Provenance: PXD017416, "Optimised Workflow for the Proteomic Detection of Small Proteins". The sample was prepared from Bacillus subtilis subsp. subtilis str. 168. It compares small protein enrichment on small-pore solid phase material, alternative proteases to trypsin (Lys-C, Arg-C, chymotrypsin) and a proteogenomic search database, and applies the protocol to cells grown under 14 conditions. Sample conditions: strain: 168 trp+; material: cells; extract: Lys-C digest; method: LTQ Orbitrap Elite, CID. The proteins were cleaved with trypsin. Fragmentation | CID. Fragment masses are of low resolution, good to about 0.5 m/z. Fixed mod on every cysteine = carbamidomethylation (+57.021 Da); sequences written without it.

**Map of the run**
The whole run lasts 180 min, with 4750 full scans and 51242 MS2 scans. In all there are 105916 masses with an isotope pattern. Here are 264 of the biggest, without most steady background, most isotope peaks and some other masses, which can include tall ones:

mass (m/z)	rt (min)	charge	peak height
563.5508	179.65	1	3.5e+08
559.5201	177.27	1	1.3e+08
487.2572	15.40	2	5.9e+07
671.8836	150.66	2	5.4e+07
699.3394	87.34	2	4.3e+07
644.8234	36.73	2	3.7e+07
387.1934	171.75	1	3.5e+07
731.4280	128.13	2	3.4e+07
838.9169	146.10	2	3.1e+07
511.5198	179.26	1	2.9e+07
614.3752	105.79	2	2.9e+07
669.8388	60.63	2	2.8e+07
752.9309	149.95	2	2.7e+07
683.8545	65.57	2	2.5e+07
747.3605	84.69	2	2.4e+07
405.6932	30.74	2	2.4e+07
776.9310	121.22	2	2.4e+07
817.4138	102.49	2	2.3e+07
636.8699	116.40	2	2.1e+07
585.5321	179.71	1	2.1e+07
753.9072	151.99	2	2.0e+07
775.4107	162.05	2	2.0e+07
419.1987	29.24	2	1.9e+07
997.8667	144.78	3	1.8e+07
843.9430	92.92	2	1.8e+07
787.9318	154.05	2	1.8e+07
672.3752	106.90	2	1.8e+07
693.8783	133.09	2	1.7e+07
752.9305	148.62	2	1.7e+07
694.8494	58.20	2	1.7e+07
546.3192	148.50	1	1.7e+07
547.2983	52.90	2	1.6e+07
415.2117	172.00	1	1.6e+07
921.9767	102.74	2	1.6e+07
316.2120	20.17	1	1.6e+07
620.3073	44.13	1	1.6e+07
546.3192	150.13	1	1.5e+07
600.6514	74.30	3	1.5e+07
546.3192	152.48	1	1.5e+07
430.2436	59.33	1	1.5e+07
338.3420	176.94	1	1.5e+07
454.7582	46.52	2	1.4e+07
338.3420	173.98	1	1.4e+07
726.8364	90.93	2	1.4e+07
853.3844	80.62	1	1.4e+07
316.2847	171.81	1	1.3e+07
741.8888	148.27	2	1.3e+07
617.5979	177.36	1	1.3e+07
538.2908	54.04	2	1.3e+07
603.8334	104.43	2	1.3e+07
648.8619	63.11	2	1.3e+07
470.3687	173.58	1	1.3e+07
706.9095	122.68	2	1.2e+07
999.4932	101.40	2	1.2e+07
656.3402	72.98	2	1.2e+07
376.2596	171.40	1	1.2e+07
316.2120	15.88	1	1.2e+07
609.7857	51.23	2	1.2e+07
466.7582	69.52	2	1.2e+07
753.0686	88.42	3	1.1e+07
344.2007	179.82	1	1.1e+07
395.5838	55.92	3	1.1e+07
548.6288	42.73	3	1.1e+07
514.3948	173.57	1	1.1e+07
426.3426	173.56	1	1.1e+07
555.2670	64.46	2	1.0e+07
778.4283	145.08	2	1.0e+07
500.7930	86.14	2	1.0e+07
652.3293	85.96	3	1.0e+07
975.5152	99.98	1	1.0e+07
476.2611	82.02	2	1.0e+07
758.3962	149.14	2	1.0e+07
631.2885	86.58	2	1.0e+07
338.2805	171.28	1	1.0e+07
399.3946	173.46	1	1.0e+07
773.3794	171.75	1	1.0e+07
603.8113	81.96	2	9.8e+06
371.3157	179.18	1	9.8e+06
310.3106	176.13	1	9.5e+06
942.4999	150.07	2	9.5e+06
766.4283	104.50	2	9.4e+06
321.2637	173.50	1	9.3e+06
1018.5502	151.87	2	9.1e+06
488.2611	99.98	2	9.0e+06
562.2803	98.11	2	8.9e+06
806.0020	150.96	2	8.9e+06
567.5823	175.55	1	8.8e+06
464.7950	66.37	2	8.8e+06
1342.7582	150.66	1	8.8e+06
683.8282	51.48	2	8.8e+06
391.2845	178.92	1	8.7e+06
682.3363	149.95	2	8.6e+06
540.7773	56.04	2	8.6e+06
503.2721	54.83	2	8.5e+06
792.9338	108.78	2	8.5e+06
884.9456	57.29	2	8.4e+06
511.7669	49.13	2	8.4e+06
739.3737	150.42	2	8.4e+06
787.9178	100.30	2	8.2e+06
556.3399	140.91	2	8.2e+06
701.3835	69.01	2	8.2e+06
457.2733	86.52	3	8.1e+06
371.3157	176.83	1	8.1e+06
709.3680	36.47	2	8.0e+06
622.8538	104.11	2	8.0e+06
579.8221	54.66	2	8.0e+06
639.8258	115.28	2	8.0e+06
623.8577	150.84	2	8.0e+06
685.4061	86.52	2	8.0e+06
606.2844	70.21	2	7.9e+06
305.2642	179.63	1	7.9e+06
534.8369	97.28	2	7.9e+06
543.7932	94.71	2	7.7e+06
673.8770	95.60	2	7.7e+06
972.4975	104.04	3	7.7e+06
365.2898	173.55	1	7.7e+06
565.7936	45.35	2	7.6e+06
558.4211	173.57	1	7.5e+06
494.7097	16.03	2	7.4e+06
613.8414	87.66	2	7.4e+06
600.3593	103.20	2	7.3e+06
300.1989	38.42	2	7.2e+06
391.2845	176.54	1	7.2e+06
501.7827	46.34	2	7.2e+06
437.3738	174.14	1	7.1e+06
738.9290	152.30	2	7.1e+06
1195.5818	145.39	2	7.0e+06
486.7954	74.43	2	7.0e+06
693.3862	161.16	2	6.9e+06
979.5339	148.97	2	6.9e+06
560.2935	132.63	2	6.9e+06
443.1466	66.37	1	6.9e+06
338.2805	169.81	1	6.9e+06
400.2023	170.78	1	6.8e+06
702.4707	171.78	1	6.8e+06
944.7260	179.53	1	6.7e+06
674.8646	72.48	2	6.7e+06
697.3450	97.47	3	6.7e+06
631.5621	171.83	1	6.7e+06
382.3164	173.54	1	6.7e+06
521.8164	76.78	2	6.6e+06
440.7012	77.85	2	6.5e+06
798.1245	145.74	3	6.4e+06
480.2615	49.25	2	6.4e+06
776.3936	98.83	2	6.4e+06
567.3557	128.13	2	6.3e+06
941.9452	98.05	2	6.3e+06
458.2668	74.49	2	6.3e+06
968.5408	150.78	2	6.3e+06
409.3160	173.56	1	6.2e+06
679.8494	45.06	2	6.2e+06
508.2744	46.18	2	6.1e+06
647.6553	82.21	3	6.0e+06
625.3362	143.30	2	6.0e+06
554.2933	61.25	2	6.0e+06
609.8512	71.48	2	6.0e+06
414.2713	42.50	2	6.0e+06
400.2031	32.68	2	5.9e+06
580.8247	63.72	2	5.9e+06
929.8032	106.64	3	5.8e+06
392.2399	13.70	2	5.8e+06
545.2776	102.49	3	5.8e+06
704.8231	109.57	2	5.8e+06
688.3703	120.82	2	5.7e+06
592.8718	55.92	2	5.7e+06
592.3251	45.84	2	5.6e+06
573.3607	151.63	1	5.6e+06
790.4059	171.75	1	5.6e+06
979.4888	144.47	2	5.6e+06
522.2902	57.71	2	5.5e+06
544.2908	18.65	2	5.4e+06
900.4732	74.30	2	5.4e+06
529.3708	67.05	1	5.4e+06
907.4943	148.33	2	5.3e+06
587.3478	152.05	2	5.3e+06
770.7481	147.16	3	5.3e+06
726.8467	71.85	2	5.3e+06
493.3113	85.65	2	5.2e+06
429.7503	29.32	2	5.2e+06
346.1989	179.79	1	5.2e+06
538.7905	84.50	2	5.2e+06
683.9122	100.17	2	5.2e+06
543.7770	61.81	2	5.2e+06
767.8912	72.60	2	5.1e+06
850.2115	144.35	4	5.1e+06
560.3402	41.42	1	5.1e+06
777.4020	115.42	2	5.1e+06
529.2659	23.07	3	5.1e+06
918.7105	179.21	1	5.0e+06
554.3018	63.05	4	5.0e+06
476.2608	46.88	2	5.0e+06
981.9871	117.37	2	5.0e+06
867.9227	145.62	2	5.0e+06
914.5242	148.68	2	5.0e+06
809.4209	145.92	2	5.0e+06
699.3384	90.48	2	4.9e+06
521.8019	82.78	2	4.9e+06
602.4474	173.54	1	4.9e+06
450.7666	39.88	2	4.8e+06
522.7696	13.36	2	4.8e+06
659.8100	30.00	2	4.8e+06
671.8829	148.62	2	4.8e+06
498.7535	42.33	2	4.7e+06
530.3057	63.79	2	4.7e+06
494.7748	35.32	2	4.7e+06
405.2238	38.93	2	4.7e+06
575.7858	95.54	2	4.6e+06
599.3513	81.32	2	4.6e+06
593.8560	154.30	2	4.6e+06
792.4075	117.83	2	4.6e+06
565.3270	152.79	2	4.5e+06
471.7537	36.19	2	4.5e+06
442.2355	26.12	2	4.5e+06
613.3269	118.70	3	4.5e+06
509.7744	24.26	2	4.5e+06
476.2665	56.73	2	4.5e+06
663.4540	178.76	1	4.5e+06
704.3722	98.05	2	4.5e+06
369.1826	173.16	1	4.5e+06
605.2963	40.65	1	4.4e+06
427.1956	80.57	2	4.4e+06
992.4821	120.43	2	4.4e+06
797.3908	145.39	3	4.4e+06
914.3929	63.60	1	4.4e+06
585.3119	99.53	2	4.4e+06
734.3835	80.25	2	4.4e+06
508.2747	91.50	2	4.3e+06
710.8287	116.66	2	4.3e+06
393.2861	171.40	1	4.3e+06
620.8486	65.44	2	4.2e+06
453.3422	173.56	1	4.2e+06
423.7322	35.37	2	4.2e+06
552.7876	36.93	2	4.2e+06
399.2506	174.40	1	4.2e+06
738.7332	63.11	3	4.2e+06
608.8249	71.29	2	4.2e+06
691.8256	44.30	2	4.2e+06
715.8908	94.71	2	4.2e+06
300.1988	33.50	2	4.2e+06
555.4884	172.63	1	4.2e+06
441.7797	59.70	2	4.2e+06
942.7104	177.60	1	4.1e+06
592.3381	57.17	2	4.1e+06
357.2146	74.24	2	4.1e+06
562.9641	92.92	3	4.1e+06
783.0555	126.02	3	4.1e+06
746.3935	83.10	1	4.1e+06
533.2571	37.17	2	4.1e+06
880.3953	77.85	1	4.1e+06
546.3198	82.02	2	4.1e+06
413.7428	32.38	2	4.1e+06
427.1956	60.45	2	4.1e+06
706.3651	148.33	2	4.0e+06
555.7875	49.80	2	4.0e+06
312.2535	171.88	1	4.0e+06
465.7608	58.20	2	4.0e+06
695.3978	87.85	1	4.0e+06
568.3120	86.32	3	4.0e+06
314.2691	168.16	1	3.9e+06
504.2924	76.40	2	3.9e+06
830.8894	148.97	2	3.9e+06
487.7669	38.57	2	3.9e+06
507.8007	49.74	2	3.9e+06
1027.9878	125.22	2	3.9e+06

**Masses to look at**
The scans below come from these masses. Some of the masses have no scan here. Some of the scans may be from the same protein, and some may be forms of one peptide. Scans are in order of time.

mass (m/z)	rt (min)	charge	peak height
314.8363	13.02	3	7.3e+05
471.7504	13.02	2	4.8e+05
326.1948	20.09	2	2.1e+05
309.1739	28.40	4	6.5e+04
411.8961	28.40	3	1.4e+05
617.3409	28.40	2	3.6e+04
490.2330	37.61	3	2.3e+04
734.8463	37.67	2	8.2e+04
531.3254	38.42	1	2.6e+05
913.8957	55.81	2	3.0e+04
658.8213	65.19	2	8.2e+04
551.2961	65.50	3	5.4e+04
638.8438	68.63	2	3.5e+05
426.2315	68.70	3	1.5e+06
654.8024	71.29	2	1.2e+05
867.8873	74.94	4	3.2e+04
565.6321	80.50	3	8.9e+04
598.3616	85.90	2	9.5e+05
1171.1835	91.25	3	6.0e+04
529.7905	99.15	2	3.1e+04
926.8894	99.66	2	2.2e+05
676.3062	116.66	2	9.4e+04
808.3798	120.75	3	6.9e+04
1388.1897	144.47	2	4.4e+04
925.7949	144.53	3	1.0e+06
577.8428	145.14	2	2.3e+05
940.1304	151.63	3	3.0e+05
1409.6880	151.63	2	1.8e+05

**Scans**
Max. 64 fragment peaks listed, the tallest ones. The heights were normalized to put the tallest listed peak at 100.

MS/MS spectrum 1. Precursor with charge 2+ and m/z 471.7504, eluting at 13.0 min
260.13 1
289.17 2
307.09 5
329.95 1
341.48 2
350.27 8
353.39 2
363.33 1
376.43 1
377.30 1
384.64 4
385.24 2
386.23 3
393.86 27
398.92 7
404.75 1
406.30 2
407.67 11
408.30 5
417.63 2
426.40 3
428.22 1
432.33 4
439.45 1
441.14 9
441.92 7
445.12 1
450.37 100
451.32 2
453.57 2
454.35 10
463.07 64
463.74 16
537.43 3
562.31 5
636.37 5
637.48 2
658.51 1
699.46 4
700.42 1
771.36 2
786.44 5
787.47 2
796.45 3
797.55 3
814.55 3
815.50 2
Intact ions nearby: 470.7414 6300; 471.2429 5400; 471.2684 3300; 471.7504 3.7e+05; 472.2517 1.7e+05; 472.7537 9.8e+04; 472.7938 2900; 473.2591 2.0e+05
Fragment annotation: 289.17 is y2-H2O | 307.09 is y2 | 350.27 is y5++ | 393.86 is y6++ | 406.30 is y3 | 463.07 is prec-H2O++ | 537.43 is b4 | 562.31 is y4 | 636.37 is b5 | 637.48 is b5 M+1 | 699.46 is y5 | 700.42 is y5 M+1 | 786.44 is y6 | 787.47 is y6 M+1 | 796.45 is b6
What it could be:
1) [Carbamyl]-LSHRVCK	90%
Protein: Large ribosomal subunit protein bL32 (rpmF, O34687)

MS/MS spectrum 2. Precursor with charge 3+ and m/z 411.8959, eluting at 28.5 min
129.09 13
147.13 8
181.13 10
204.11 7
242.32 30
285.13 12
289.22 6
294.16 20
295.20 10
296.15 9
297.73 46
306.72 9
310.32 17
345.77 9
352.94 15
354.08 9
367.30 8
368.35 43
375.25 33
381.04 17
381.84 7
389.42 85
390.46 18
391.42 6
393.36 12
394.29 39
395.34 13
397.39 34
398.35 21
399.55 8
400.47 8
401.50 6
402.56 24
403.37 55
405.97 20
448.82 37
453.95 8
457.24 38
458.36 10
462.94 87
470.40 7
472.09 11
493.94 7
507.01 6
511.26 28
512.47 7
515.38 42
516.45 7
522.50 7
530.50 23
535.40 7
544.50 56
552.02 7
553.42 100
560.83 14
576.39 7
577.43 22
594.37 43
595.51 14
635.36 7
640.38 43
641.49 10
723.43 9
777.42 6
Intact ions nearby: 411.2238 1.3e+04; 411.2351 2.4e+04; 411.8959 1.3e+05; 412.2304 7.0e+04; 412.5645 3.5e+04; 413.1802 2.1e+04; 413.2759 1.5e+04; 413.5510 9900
Fragment annotation: 129.09 is y1-H2O | 147.13 is y1 | 242.32 is a2 | 297.73 is y4++ | 310.32 is y2 | 389.42 is b6++ | 405.97 is prec-H2O+++ | 453.95 is b7-H2O++ | 457.24 is y3 | 458.36 is y3 M+1 | 462.94 is b7++ | 511.26 is b4 | 535.40 is b8-H2O++ | 544.50 is b8++ | 552.02 is y8-H2O++ | 560.83 is y8++ | 594.37 is y4 | 595.51 is y4 M+1 | 640.38 is b5 | 641.49 is b5 M+1 | 723.43 is y5 | 777.42 is b6
What it could be:
1) LRQIEHFYK	99%
Protein: Vegetative catalase (katA, P26901)

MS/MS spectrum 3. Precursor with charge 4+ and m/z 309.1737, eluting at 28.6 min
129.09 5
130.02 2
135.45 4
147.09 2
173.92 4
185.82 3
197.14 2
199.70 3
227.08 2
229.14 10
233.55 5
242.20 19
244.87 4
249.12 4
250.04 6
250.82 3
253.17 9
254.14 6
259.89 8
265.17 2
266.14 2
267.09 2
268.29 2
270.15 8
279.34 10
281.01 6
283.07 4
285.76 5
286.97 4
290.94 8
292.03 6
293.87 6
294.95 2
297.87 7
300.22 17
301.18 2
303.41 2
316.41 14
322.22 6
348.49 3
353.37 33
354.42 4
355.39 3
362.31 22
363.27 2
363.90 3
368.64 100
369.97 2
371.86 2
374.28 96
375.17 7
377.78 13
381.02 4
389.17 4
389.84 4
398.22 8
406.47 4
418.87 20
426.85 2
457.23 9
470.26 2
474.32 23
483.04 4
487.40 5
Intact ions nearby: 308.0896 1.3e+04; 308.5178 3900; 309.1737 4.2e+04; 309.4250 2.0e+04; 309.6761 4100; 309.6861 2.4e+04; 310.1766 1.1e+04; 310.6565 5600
Fragment annotation: 229.14 is y3++ | 253.17 is b2-NH3 | 270.15 is b2 | 353.37 is y5-H2O++ | 362.31 is y5++ | 374.28 is y8+++ | 398.22 is b3 | 418.87 is y6++ | 457.23 is y3
What it could be:
1) LRQIEHFYK	99%
Protein: Vegetative catalase (katA, P26901)

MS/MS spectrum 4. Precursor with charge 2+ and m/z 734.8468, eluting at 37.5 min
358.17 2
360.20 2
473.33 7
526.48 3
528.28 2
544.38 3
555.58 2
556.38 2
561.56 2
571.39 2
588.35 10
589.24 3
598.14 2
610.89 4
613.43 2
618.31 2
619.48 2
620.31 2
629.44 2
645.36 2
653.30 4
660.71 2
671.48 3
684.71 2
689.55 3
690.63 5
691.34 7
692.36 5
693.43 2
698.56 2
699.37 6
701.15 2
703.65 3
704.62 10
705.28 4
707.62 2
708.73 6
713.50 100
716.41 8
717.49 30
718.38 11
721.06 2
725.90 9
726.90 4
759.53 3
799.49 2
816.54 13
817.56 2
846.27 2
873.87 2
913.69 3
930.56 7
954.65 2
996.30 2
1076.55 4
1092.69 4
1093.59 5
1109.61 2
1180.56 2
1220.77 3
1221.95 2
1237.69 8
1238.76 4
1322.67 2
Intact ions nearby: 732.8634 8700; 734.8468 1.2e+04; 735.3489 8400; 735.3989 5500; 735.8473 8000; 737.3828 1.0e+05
Fragment annotation: 358.17 is b4-H2O | 473.33 is y4 | 588.35 is y5 | 589.24 is y5 M+1 | 653.30 is b6 | 699.37 is y12++ | 725.90 is prec-H2O++ | 759.53 is y6 | 816.54 is y7 | 817.56 is y7 M+1 | 930.56 is y8 | 1076.55 is y9-NH3 | 1093.59 is y9 | 1237.69 is y11 | 1238.76 is y11 M+1 | 1322.67 is b12
What it could be:
1) ACGSYNGK[Carbamyl]DINVK	90%
Protein: Large ribosomal subunit protein bL32 (rpmF, O34687)

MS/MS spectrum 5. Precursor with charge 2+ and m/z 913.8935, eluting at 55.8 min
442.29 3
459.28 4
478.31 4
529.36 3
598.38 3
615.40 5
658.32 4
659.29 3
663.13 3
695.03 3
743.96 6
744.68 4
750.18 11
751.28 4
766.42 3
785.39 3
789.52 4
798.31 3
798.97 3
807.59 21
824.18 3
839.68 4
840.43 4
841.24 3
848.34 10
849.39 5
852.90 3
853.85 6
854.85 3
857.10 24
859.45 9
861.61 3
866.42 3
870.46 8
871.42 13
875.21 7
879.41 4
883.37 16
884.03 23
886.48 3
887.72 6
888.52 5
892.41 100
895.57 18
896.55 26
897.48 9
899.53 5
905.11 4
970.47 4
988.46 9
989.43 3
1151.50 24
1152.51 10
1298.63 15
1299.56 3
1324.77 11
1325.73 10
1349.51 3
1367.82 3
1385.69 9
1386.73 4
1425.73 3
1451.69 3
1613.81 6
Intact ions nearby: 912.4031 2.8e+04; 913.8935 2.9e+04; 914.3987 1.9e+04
Fragment annotation: 442.29 is b4 | 478.31 is y4 | 529.36 is b5 | 598.38 is y5-NH3 | 615.40 is y5 | 658.32 is b6-H2O | 750.18 is y12++ | 807.59 is y13++ | 857.10 is y14++ | 859.45 is y7 | 905.11 is prec-H2O++ | 970.47 is y8-H2O | 988.46 is y8 | 989.43 is y8 M+1 | 1151.50 is y9 | 1152.51 is y9 M+1 | 1298.63 is y10 | 1299.56 is y10 M+1 | 1349.51 is b11 | 1385.69 is y11 | 1386.73 is y11 M+1 | 1613.81 is y13
What it could be:
1) [Carbamyl]-AVNNSFYEDEHTTEK	85%
2) none of these	15%
Protein: Putative peptidyl-prolyl cis-trans isomerase YacD (yacD, P37566)

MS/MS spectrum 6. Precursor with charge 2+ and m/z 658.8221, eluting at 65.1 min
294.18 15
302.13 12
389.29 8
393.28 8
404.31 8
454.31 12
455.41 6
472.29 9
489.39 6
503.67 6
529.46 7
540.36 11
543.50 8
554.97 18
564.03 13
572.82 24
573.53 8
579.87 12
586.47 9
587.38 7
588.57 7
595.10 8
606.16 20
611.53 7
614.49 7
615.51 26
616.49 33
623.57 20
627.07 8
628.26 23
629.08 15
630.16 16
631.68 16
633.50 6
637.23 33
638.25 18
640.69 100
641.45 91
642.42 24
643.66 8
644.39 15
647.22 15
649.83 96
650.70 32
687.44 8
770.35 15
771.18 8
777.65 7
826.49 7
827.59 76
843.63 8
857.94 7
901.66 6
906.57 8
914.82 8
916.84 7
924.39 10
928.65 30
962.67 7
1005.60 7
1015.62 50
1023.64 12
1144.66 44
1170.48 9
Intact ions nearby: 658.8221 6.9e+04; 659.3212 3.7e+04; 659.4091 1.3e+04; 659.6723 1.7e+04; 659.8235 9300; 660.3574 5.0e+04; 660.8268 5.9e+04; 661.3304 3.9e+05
Fragment annotation: 294.18 is y2 | 302.13 is b3 | 389.29 is b4 | 393.28 is y3 | 472.29 is b5-H2O | 529.46 is b6-H2O | 540.36 is y4 | 572.82 is y10++ | 649.83 is prec-H2O++ | 770.35 is y6 | 771.18 is y6 M+1 | 777.65 is b8 | 827.59 is y7 | 906.57 is b9-H2O | 924.39 is b9 | 928.65 is y8 | 1005.60 is b10-H2O | 1015.62 is y9 | 1023.64 is b10 | 1144.66 is y10 | 1170.48 is b11
What it could be:
1) TAESTGETFVFK	99%
Protein: Protein RocB (rocB, P39635)

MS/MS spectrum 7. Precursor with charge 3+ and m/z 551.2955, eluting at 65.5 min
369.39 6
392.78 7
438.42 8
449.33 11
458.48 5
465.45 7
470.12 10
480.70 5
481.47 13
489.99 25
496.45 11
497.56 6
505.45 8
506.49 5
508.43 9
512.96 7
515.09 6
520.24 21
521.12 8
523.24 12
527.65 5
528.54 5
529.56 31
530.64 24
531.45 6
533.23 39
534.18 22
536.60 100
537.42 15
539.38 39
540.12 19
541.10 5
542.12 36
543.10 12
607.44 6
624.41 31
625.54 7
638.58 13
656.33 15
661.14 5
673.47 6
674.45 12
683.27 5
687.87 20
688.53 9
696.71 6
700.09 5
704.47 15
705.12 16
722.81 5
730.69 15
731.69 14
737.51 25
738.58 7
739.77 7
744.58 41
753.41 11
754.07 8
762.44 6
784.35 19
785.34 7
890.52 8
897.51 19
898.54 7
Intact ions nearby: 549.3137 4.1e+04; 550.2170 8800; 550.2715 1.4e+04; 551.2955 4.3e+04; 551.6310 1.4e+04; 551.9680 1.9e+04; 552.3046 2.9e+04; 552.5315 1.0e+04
Fragment annotation: 449.33 is b8-H2O++ | 458.48 is b8++ | 489.99 is y8++ | 496.45 is y4 | 624.41 is y5 | 638.58 is b11-H2O++ | 656.33 is b6-H2O | 661.14 is y11++ | 674.45 is b6 | 704.47 is y12++ | 737.51 is y6 | 738.58 is y6 M+1 | 744.58 is b13-H2O++
What it could be:
1) EDSARDQLLQHVIK	99%
Protein: Protein RocB (rocB, P39635)

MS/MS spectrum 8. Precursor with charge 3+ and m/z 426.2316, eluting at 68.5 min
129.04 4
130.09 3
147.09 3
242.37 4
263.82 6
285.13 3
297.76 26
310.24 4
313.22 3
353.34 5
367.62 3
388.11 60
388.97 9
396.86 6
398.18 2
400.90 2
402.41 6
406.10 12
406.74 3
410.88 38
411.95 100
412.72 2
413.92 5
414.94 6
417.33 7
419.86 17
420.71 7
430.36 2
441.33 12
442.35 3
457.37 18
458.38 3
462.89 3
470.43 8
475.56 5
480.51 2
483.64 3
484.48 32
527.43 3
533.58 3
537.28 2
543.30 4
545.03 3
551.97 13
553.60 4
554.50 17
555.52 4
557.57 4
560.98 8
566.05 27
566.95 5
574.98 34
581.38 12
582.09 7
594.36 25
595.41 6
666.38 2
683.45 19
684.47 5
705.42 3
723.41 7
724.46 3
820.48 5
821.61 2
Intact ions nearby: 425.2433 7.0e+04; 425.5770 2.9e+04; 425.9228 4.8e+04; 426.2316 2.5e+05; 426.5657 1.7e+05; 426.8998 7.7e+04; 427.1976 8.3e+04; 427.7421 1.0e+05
Against scan 2, the neutral mass is about 43.01 Da heavier. Recurring here: that scan's y1, y2, y3, y4, y4++, y5 and y8++. Shifted by that mass, divided by the ion's charge: scan 2's b4 to 554.50, b5 to 683.45, b6 to 820.48, b6++ to 410.88, b7++ to 484.48.
Fragment annotation: 147.09 is y1 | 297.76 is y4++ | 310.24 is y2 | 313.22 is b2 | 410.88 is b6++ | 441.33 is b3 | 442.35 is b3 M+1 | 457.37 is y3 | 458.38 is y3 M+1 | 484.48 is b7++ | 551.97 is y8-H2O++ | 554.50 is b4 | 555.52 is b4 M+1 | 560.98 is y8++ | 566.05 is b8++ | 594.36 is y4 | 595.41 is y4 M+1 | 683.45 is b5 | 684.47 is b5 M+1 | 723.41 is y5 | 724.46 is y5 M+1 | 820.48 is b6 | 821.61 is b6 M+1
What it could be:
1) [Carbamyl]-LRQIEHFYK	85%
2) none of these	15%
Protein: Vegetative catalase (katA, P26901)

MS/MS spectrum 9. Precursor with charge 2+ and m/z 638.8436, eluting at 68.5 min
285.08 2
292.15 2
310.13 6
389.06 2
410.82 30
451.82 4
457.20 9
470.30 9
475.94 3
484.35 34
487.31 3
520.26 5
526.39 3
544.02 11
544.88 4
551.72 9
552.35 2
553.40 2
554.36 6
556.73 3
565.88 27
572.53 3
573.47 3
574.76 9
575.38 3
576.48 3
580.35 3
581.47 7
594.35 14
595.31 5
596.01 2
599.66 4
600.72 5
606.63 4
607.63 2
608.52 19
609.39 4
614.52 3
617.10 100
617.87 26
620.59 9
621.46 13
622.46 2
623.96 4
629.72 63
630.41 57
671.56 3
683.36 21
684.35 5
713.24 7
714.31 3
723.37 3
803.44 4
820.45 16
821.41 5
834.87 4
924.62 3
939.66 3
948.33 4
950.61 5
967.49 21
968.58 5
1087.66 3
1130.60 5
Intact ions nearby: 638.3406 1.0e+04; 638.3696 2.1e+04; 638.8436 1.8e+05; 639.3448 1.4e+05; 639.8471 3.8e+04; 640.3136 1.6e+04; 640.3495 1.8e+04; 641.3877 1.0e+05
Same neutral mass as scan 8, in a different charge state and at about the same time. Recurring here: that scan's b6, b6++, b7++, b8++, y2, y3, y4 and y5.
Fragment annotation: 292.15 is y2-H2O | 310.13 is y2 | 410.82 is b6++ | 457.20 is y3 | 484.35 is b7++ | 554.36 is b4 | 565.88 is b8++ | 594.35 is y4 | 595.31 is y4 M+1 | 629.72 is prec-H2O++ | 683.36 is b5 | 684.35 is b5 M+1 | 723.37 is y5 | 803.44 is b6-NH3 | 820.45 is b6 | 821.41 is b6 M+1 | 967.49 is b7 | 968.58 is b7 M+1 | 1130.60 is b8
What it could be:
1) [Carbamyl]-LRQIEHFYK	70%
2) none of these	30%
Protein: Vegetative catalase (katA, P26901), if the peptide is right

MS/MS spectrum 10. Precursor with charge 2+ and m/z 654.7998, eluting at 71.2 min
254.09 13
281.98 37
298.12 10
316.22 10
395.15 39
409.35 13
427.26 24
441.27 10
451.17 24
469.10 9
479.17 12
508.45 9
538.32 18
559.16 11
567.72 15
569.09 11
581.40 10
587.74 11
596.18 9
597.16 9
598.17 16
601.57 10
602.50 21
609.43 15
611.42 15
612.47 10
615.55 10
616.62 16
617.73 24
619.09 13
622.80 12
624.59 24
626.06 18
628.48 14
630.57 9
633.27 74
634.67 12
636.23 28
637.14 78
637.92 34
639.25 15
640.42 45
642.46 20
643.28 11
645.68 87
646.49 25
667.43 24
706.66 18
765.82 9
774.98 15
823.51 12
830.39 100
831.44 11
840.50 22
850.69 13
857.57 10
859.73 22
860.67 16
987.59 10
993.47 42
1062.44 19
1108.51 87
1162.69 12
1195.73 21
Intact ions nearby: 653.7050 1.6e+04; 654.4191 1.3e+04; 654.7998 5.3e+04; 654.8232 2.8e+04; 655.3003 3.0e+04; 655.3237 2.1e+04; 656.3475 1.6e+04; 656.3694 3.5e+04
Fragment annotation: 298.12 is b3-H2O | 316.22 is b3 | 409.35 is y3 | 479.17 is b4 | 538.32 is y4 | 642.46 is b5 | 645.68 is prec-H2O++ | 667.43 is y5 | 830.39 is y6 | 831.44 is y6 M+1 | 993.47 is y7 | 1108.51 is y8 | 1162.69 is b9 | 1195.73 is y9
What it could be:
1) LSDYYEEYVK	90%
Protein: Protein RocB (rocB, P39635)

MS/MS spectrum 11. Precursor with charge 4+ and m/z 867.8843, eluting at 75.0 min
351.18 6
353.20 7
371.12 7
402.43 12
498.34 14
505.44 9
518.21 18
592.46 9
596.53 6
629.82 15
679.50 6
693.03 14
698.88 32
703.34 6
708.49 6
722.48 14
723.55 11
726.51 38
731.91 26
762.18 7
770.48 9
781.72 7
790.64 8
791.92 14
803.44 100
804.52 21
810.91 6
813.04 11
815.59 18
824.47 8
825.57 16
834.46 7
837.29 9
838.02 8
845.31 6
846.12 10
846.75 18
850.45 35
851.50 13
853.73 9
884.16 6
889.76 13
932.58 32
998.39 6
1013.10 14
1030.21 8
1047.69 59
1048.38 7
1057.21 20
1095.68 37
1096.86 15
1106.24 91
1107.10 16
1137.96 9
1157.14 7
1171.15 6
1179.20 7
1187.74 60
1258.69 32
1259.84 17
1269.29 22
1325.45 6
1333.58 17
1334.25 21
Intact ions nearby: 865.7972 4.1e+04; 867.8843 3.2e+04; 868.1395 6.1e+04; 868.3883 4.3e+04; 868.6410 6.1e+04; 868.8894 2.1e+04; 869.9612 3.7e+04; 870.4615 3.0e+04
Fragment annotation: 402.43 is y8++ | 505.44 is y5 | 592.46 is y6 | 629.82 is y11++ | 679.50 is y12++ | 803.44 is y8 | 804.52 is y8 M+1 | 813.04 is b13++ | 846.75 is b22+++ | 889.76 is b23+++ | 932.58 is y9 | 1013.10 is b18++ | 1047.69 is b19-H2O++ or a9 | 1095.68 is y10 | 1096.86 is y10 M+1 | 1106.24 is b20++ | 1187.74 is b21++ | 1258.69 is y11 | 1259.84 is y11 M+1 | 1269.29 is b22++ | 1333.58 is b23++
What it could be:
1) VNNYQRDGQMRFDDNGGGSVYYEPNSFGGPK	90%
Protein: Vegetative catalase (katA, P26901)

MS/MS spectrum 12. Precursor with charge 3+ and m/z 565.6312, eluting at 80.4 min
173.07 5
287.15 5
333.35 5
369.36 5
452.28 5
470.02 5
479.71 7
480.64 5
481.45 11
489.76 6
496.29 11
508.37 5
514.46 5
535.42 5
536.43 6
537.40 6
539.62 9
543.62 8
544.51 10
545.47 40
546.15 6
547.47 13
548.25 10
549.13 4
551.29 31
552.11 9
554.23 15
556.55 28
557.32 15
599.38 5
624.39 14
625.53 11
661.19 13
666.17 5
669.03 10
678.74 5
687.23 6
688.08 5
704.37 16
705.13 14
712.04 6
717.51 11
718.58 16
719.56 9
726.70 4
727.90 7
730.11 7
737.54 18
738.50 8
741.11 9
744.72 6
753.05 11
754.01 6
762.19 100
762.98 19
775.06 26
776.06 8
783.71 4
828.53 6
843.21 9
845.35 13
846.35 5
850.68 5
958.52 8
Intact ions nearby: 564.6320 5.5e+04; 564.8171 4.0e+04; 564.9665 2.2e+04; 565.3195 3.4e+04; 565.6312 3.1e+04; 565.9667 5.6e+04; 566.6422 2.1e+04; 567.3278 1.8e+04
Relative to scan 7, this peptide measures about 43.01 Da heavier. The peaks in common include that scan's y4, y5, y6, y8++, y11++ and y12++. Moved by the same mass, divided by the ion's charge: that scan's b8++ to 479.71.
Fragment annotation: 173.07 is b1 | 369.36 is y6++ | 479.71 is b8++ | 489.76 is y8++ | 496.29 is y4 | 536.43 is b9++ | 547.47 is y9++ | 624.39 is y5 | 661.19 is y11++ | 669.03 is b11++ | 704.37 is y12++ | 718.58 is b12++ | 737.54 is y6 | 738.50 is y6 M+1 | 753.05 is y13-H2O++ | 762.19 is y13++ | 775.06 is b13++ | 845.35 is b7 | 846.35 is b7 M+1 | 850.68 is y7 | 958.52 is b8
What it could be:
1) [Carbamyl]-EDSARDQLLQHVIK	90%
Protein: Protein RocB (rocB, P39635)

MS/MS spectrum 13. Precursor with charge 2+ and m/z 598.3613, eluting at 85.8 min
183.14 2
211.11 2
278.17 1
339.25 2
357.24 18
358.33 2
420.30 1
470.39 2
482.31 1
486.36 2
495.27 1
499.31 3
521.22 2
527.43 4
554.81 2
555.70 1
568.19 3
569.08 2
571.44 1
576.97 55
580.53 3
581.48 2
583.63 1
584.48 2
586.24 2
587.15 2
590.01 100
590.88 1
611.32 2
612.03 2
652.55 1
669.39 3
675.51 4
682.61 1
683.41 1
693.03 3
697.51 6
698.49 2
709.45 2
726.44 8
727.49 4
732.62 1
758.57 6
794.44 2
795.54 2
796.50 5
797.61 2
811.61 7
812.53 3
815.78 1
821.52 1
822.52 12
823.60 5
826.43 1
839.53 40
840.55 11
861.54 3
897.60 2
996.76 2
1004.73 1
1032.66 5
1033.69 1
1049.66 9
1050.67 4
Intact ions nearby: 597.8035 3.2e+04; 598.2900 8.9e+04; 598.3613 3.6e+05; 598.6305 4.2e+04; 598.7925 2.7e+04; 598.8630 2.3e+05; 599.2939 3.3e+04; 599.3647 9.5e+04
Fragment annotation: 339.25 is y3-H2O | 357.24 is y3 | 358.33 is y3 M+1 | 499.31 is b4 | 527.43 is y5 | 669.39 is b6 | 697.51 is y7 | 698.49 is y7 M+1 | 709.45 is b7-NH3 | 726.44 is b7 | 727.49 is b7 M+1 | 811.61 is a8 | 822.52 is b8-NH3 | 823.60 is b8-NH3 M+1 | 839.53 is b8 | 840.55 is b8 M+1 | 996.76 is y10 | 1032.66 is b10-NH3 | 1033.69 is b10-NH3 M+1 | 1049.66 is b10 | 1050.67 is b10 M+1
What it could be:
1) [Carbamyl]-RVAEGLGLPIK	85%
2) none of these	15%
Protein: Vegetative catalase (katA, P26901)

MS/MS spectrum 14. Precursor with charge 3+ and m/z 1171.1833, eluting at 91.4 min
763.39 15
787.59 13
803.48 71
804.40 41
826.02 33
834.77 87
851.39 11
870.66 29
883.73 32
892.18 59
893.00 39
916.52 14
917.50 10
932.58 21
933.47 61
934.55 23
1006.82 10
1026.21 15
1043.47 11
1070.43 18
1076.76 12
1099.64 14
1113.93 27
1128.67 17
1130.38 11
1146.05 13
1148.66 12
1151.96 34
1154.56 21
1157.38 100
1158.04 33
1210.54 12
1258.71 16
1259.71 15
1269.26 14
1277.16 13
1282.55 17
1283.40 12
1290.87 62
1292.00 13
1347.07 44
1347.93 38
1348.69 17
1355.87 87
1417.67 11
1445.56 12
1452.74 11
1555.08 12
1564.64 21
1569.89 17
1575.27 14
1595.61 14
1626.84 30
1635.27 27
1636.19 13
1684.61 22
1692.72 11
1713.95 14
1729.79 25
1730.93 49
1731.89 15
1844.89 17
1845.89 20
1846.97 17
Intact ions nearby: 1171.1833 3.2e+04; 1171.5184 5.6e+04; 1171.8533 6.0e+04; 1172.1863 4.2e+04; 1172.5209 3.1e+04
Fragment annotation: 803.48 is y8 | 804.40 is y8 M+1 | 834.77 is b13++ | 892.18 is b14++ | 916.52 is b7-NH3 | 917.50 is b7-NH3 M+1 | 932.58 is y9 | 933.47 is b7 | 934.55 is b7 M+1 | 1258.71 is y11 | 1259.71 is y11 M+1 | 1290.87 is b22++ | 1729.79 is y17 | 1844.89 is y18 | 1845.89 is y18 M+1
What it could be:
1) [Carbamyl]-VNNYQRDGQMRFDDNGGGSVYYEPNSFGGPK	35%
2) none of these	65%
Protein: Vegetative catalase (katA, P26901), if the peptide is right

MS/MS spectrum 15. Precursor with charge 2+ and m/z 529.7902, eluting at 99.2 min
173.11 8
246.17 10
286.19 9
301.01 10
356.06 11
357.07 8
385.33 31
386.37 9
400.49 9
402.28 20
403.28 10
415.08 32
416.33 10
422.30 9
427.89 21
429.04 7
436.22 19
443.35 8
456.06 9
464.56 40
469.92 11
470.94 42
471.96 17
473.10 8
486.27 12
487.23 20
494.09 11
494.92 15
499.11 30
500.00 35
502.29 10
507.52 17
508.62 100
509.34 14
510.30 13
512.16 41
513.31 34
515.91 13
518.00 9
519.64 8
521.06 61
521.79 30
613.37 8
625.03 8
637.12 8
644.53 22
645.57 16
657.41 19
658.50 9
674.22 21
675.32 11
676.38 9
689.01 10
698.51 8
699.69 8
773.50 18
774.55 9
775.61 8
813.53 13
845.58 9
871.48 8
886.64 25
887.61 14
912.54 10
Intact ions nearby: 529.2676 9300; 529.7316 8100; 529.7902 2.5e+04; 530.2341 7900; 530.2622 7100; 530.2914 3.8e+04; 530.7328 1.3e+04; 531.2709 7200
Fragment annotation: 173.11 is b1 | 246.17 is y2 | 286.19 is b2 | 402.28 is y4 | 415.08 is b3 | 521.06 is prec-H2O++ | 644.53 is y6 | 657.41 is b5 | 658.50 is b5 M+1 | 773.50 is y7 | 774.55 is y7 M+1 | 813.53 is b7 | 886.64 is y8 | 887.61 is y8 M+1 | 912.54 is b8
What it could be:
1) [Carbamyl]-ELELEGVVK	90%
Protein: Uncharacterized HTH-type transcriptional regulator YvaP (yvaP, O32238)

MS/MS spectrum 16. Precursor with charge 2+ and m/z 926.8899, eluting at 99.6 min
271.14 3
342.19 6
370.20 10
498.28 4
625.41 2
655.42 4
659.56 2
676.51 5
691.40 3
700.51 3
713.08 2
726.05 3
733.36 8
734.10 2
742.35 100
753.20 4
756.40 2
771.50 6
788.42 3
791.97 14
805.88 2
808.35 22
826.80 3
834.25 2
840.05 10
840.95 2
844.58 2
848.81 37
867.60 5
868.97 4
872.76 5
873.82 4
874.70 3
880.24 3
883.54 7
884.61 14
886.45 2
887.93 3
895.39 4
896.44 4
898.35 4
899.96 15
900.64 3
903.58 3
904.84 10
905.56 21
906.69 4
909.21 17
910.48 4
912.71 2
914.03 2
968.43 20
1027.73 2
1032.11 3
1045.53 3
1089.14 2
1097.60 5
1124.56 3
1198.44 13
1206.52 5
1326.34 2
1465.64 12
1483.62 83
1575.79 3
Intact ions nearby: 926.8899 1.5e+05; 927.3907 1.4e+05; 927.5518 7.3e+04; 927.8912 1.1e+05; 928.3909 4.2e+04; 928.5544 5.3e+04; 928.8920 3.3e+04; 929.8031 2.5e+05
Fragment annotation: 271.14 is b2 | 342.19 is a3 | 370.20 is b3 | 655.42 is b6 | 742.35 is y13++ | 756.40 is b7 | 791.97 is y14++ | 808.35 is y7 | 840.05 is y15-H2O++ | 848.81 is y15++ | 867.60 is b8-H2O | 968.43 is y8 | 1045.53 is b9 | 1097.60 is y9 | 1124.56 is b10-H2O | 1198.44 is y10 | 1465.64 is y13-H2O | 1483.62 is y13 | 1575.79 is b14
What it could be:
1) [Carbamyl]-LNVPGMTECPSCGEMK	85%
2) none of these	15%
Protein: Large ribosomal subunit protein bL32 (rpmF, O34687)

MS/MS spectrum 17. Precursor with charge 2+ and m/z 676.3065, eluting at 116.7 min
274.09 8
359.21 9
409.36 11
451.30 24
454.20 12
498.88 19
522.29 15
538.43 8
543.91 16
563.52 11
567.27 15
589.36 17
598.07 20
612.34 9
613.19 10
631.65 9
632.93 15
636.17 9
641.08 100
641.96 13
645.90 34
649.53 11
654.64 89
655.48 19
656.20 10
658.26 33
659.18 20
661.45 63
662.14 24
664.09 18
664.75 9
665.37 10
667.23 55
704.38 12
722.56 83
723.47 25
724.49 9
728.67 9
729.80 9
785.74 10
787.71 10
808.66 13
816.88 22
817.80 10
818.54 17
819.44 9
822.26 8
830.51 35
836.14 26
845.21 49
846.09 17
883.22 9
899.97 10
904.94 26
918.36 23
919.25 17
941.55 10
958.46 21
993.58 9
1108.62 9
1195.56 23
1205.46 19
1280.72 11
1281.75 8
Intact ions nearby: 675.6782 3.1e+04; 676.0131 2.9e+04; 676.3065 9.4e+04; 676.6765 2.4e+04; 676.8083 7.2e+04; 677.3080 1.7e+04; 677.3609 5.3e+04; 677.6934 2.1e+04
Fragment annotation: 359.21 is b3 | 409.36 is y3 | 522.29 is b4 | 538.43 is y4 | 830.51 is y6 | 993.58 is y7 | 1108.62 is y8 | 1195.56 is y9 | 1205.46 is b9
What it could be:
1) [Carbamyl]-LSDYYEEYVK	40%
2) none of these	60%
Protein: Protein RocB (rocB, P39635), if the peptide is right

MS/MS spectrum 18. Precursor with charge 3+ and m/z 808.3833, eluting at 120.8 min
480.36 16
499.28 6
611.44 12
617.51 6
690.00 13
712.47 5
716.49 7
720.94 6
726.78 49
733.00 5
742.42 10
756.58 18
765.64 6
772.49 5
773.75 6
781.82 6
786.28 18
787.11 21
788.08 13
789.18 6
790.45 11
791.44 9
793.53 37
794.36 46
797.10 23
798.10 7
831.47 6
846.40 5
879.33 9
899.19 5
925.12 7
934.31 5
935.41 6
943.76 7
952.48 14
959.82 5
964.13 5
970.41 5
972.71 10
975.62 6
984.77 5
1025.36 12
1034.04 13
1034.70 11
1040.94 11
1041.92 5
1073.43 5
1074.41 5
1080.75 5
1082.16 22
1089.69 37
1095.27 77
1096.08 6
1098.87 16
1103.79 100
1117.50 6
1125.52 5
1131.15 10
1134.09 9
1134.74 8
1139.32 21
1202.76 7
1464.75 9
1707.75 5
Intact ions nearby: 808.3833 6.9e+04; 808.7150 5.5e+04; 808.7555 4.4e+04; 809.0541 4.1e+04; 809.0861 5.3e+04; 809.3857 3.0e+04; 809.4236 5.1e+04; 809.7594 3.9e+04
Fragment annotation: 480.36 is y8++ | 611.44 is y10++ | 617.51 is y5 | 690.00 is y16+++ | 716.49 is y6 | 726.78 is y17-H2O+++ | 756.58 is y18+++ | 797.10 is b12++ | 831.47 is y7 | 879.33 is y14++ | 952.48 is y15++ | 1034.04 is y16++ | 1073.43 is b8 | 1089.69 is y17-H2O++ | 1098.87 is y17++ | 1103.79 is b17++ | 1134.09 is y18++ | 1139.32 is b18++ | 1464.75 is b11 | 1707.75 is b13
What it could be:
1) [Carbamyl]-LAEYFSRYEFDQDVQRDAK	85%
2) none of these	15%
Protein: Protein RocB (rocB, P39635)

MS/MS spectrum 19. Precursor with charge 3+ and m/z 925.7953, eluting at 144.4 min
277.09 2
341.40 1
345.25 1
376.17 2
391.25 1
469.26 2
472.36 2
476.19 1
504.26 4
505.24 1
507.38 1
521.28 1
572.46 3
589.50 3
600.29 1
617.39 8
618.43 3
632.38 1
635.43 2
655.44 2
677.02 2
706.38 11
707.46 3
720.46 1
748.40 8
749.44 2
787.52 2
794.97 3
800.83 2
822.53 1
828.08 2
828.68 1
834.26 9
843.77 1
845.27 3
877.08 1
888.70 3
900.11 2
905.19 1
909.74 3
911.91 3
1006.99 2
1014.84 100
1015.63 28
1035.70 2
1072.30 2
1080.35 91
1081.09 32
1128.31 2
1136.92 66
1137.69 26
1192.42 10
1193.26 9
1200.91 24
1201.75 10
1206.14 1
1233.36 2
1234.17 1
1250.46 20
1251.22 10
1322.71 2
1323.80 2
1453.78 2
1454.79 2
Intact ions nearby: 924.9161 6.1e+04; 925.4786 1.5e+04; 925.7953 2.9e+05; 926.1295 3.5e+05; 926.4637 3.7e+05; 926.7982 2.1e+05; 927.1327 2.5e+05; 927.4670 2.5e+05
Fragment annotation: 277.09 is b2 | 504.26 is b4 | 505.24 is b4 M+1 | 617.39 is b5 | 618.43 is b5 M+1 | 706.38 is y6 | 707.46 is y6 M+1 | 748.40 is b6 | 749.44 is b6 M+1 | 787.52 is y13++ | 909.74 is y15++ | 1014.84 is y17++ | 1080.35 is y18++ | 1136.92 is y19++ | 1200.91 is y20++ | 1250.46 is y21++
What it could be:
1) LYVQIMPLEDANTYRFDPFDVTK	90%
Protein: Vegetative catalase (katA, P26901)

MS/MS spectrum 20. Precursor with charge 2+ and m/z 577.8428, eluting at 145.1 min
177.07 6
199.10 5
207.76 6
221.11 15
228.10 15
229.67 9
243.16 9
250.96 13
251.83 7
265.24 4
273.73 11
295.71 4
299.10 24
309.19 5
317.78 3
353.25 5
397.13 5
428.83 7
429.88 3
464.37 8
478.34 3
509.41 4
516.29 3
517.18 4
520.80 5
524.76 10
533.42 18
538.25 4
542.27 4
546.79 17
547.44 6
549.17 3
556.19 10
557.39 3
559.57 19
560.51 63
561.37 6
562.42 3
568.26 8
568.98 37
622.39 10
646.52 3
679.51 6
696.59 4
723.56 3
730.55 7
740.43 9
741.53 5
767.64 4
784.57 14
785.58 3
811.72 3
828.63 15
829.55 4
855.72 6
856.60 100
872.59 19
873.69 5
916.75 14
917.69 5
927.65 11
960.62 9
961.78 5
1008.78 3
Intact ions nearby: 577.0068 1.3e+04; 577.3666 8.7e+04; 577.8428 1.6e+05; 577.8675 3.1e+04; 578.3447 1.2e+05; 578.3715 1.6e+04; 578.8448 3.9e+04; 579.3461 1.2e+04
Fragment annotation: 228.10 is b2 | 299.10 is b3 | 428.83 is y8++ | 464.37 is y9++ | 509.41 is b5 | 516.29 is y5-NH3 | 533.42 is y5 | 568.98 is prec-H2O++ | 622.39 is b6 | 646.52 is y6 | 679.51 is b7 | 856.60 is y8 | 927.65 is y9 | 1008.78 is b10
What it could be:
1) [Carbamyl]-ALAPILGEISK	85%
2) none of these	15%
Protein: Uncharacterized HTH-type transcriptional regulator YvaP (yvaP, O32238)

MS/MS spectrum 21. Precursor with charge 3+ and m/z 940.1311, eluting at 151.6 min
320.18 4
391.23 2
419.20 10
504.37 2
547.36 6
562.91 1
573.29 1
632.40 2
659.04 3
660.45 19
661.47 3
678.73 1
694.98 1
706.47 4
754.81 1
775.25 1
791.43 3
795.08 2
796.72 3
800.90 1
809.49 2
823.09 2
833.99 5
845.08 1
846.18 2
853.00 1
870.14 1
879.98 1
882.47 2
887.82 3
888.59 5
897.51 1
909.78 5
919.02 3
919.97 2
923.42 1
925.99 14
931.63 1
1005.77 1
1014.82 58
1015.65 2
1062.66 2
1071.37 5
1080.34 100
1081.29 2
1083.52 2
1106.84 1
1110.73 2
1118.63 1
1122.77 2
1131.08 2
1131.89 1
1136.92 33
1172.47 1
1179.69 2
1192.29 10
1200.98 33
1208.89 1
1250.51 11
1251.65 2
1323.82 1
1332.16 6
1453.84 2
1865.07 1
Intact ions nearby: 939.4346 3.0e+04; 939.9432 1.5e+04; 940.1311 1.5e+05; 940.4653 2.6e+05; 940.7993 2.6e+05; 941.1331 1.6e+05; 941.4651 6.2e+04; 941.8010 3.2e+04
Compared with scan 19, the neutral mass is about 43.01 Da heavier. Recurring here: that scan's y6, y15++, y17++, y18++, y19++, y20++ and y21++. Moved by the same mass: that scan's b2 to 320.18, b4 to 547.36, b5 to 660.45, b6 to 791.43.
Fragment annotation: 320.18 is b2 | 419.20 is b3 | 547.36 is b4 | 659.04 is b11++ | 660.45 is b5 | 661.47 is b5 M+1 | 706.47 is y6 | 791.43 is b6 | 833.99 is y21+++ | 888.59 is b7 | 909.78 is y15++ | 925.99 is b15++ | 1014.82 is y17++ | 1080.34 is y18++ | 1136.92 is y19++ | 1192.29 is y20-NH3++ | 1200.98 is y20++ | 1250.51 is y21++
What it could be:
1) [Carbamyl]-LYVQIMPLEDANTYRFDPFDVTK	85%
2) none of these	15%
Protein: Vegetative catalase (katA, P26901)

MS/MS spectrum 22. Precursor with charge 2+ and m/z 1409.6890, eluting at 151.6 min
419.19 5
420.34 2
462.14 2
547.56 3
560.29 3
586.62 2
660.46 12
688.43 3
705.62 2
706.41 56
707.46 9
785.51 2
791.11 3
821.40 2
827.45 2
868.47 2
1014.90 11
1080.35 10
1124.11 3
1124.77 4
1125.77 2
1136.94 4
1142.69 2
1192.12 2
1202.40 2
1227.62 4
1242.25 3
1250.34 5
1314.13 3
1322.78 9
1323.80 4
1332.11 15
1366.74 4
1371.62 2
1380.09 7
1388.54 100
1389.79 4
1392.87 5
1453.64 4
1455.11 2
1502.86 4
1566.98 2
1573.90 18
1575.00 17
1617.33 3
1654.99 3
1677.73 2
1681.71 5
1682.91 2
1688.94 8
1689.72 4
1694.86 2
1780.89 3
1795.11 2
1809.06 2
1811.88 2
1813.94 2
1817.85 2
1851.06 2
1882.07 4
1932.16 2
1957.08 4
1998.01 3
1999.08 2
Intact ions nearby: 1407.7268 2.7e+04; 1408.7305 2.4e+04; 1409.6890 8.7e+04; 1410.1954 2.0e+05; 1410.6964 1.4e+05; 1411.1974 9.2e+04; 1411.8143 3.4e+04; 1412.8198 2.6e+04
The same neutral mass as scan 21, in a different charge state and at about the same time. The peaks in common include scan 21's b3, b4, b5, y6, y17++, y18++, y19++ and y21++.
Fragment annotation: 419.19 is b3 | 547.56 is b4 | 660.46 is b5 | 688.43 is y6-H2O | 706.41 is y6 | 707.46 is y6 M+1 | 821.40 is y7 | 1014.90 is y17++ | 1080.35 is y18++ | 1124.77 is y9 | 1125.77 is y9 M+1 | 1136.94 is y19++ | 1227.62 is b10-H2O | 1250.34 is y21++ | 1322.78 is y22-H2O++ | 1332.11 is y22++ | 1388.54 is y11 | 1502.86 is y12 | 1573.90 is y13 | 1575.00 is y13 M+1 | 1688.94 is y14 | 1694.86 is b14 | 1817.85 is y15 | 1851.06 is b15 | 1998.01 is b16 | 1999.08 is b16 M+1
What it could be:
1) [Carbamyl]-LYVQIMPLEDANTYRFDPFDVTK	90%
Protein: Vegetative catalase (katA, P26901)

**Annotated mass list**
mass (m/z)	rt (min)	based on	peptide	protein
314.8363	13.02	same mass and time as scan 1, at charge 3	[Carbamyl]-LSHRVCK	rpmF
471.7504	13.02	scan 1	[Carbamyl]-LSHRVCK	rpmF
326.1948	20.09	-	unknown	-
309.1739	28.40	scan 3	LRQIEHFYK	katA
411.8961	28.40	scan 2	LRQIEHFYK	katA
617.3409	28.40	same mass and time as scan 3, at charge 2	LRQIEHFYK	katA
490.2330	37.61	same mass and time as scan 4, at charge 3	ACGSYNGK[Carbamyl]DINVK	rpmF
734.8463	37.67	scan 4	ACGSYNGK[Carbamyl]DINVK	rpmF
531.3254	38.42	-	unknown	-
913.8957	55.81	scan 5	[Carbamyl]-AVNNSFYEDEHTTEK	yacD
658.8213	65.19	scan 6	TAESTGETFVFK	rocB
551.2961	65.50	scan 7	EDSARDQLLQHVIK	rocB
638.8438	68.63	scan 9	[Carbamyl]-LRQIEHFYK (uncertain)	katA, if the peptide is right
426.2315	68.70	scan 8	[Carbamyl]-LRQIEHFYK	katA
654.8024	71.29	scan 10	LSDYYEEYVK	rocB
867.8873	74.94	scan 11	VNNYQRDGQMRFDDNGGGSVYYEPNSFGGPK	katA
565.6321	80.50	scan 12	[Carbamyl]-EDSARDQLLQHVIK	rocB
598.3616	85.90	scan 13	[Carbamyl]-RVAEGLGLPIK	katA
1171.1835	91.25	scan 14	[Carbamyl]-VNNYQRDGQMRFDDNGGGSVYYEPNSFGGPK (only a guess)	katA, if the peptide is right
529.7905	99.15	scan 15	[Carbamyl]-ELELEGVVK	yvaP
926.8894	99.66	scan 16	[Carbamyl]-LNVPGMTECPSCGEMK	rpmF
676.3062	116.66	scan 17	[Carbamyl]-LSDYYEEYVK (only a guess)	rocB, if the peptide is right
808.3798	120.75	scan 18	[Carbamyl]-LAEYFSRYEFDQDVQRDAK	rocB
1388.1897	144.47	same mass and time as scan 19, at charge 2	LYVQIMPLEDANTYRFDPFDVTK	katA
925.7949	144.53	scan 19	LYVQIMPLEDANTYRFDPFDVTK	katA
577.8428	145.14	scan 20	[Carbamyl]-ALAPILGEISK	yvaP
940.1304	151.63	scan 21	[Carbamyl]-LYVQIMPLEDANTYRFDPFDVTK	katA
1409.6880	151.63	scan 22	[Carbamyl]-LYVQIMPLEDANTYRFDPFDVTK	katA

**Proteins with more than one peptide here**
- Scans 1, 4 and 16: 3 peptides of Large ribosomal subunit protein bL32 (rpmF, O34687). These scans cover residues 22-57 of its 59 residues.
- Scans 2, 3, 8, 11, 13, 19, 21 and 22: 4 peptides of Vegetative catalase (katA, P26901). These scans cover residues 258-280, 361-391, 454-462 and 470-480 of its 483 residues. Scans 9 and 14 may belong here too.
- Scans 6, 7, 10, 12 and 18: 4 peptides of Protein RocB (rocB, P39635). These scans cover residues 114-132, 338-347, 433-446 and 452-463 of its 566 residues. Scan 17 may belong here too.
- Scans 15 and 20: 2 peptides of Uncharacterized HTH-type transcriptional regulator YvaP (yvaP, O32238). These scans cover residues 57-65 and 86-96 of its 108 residues.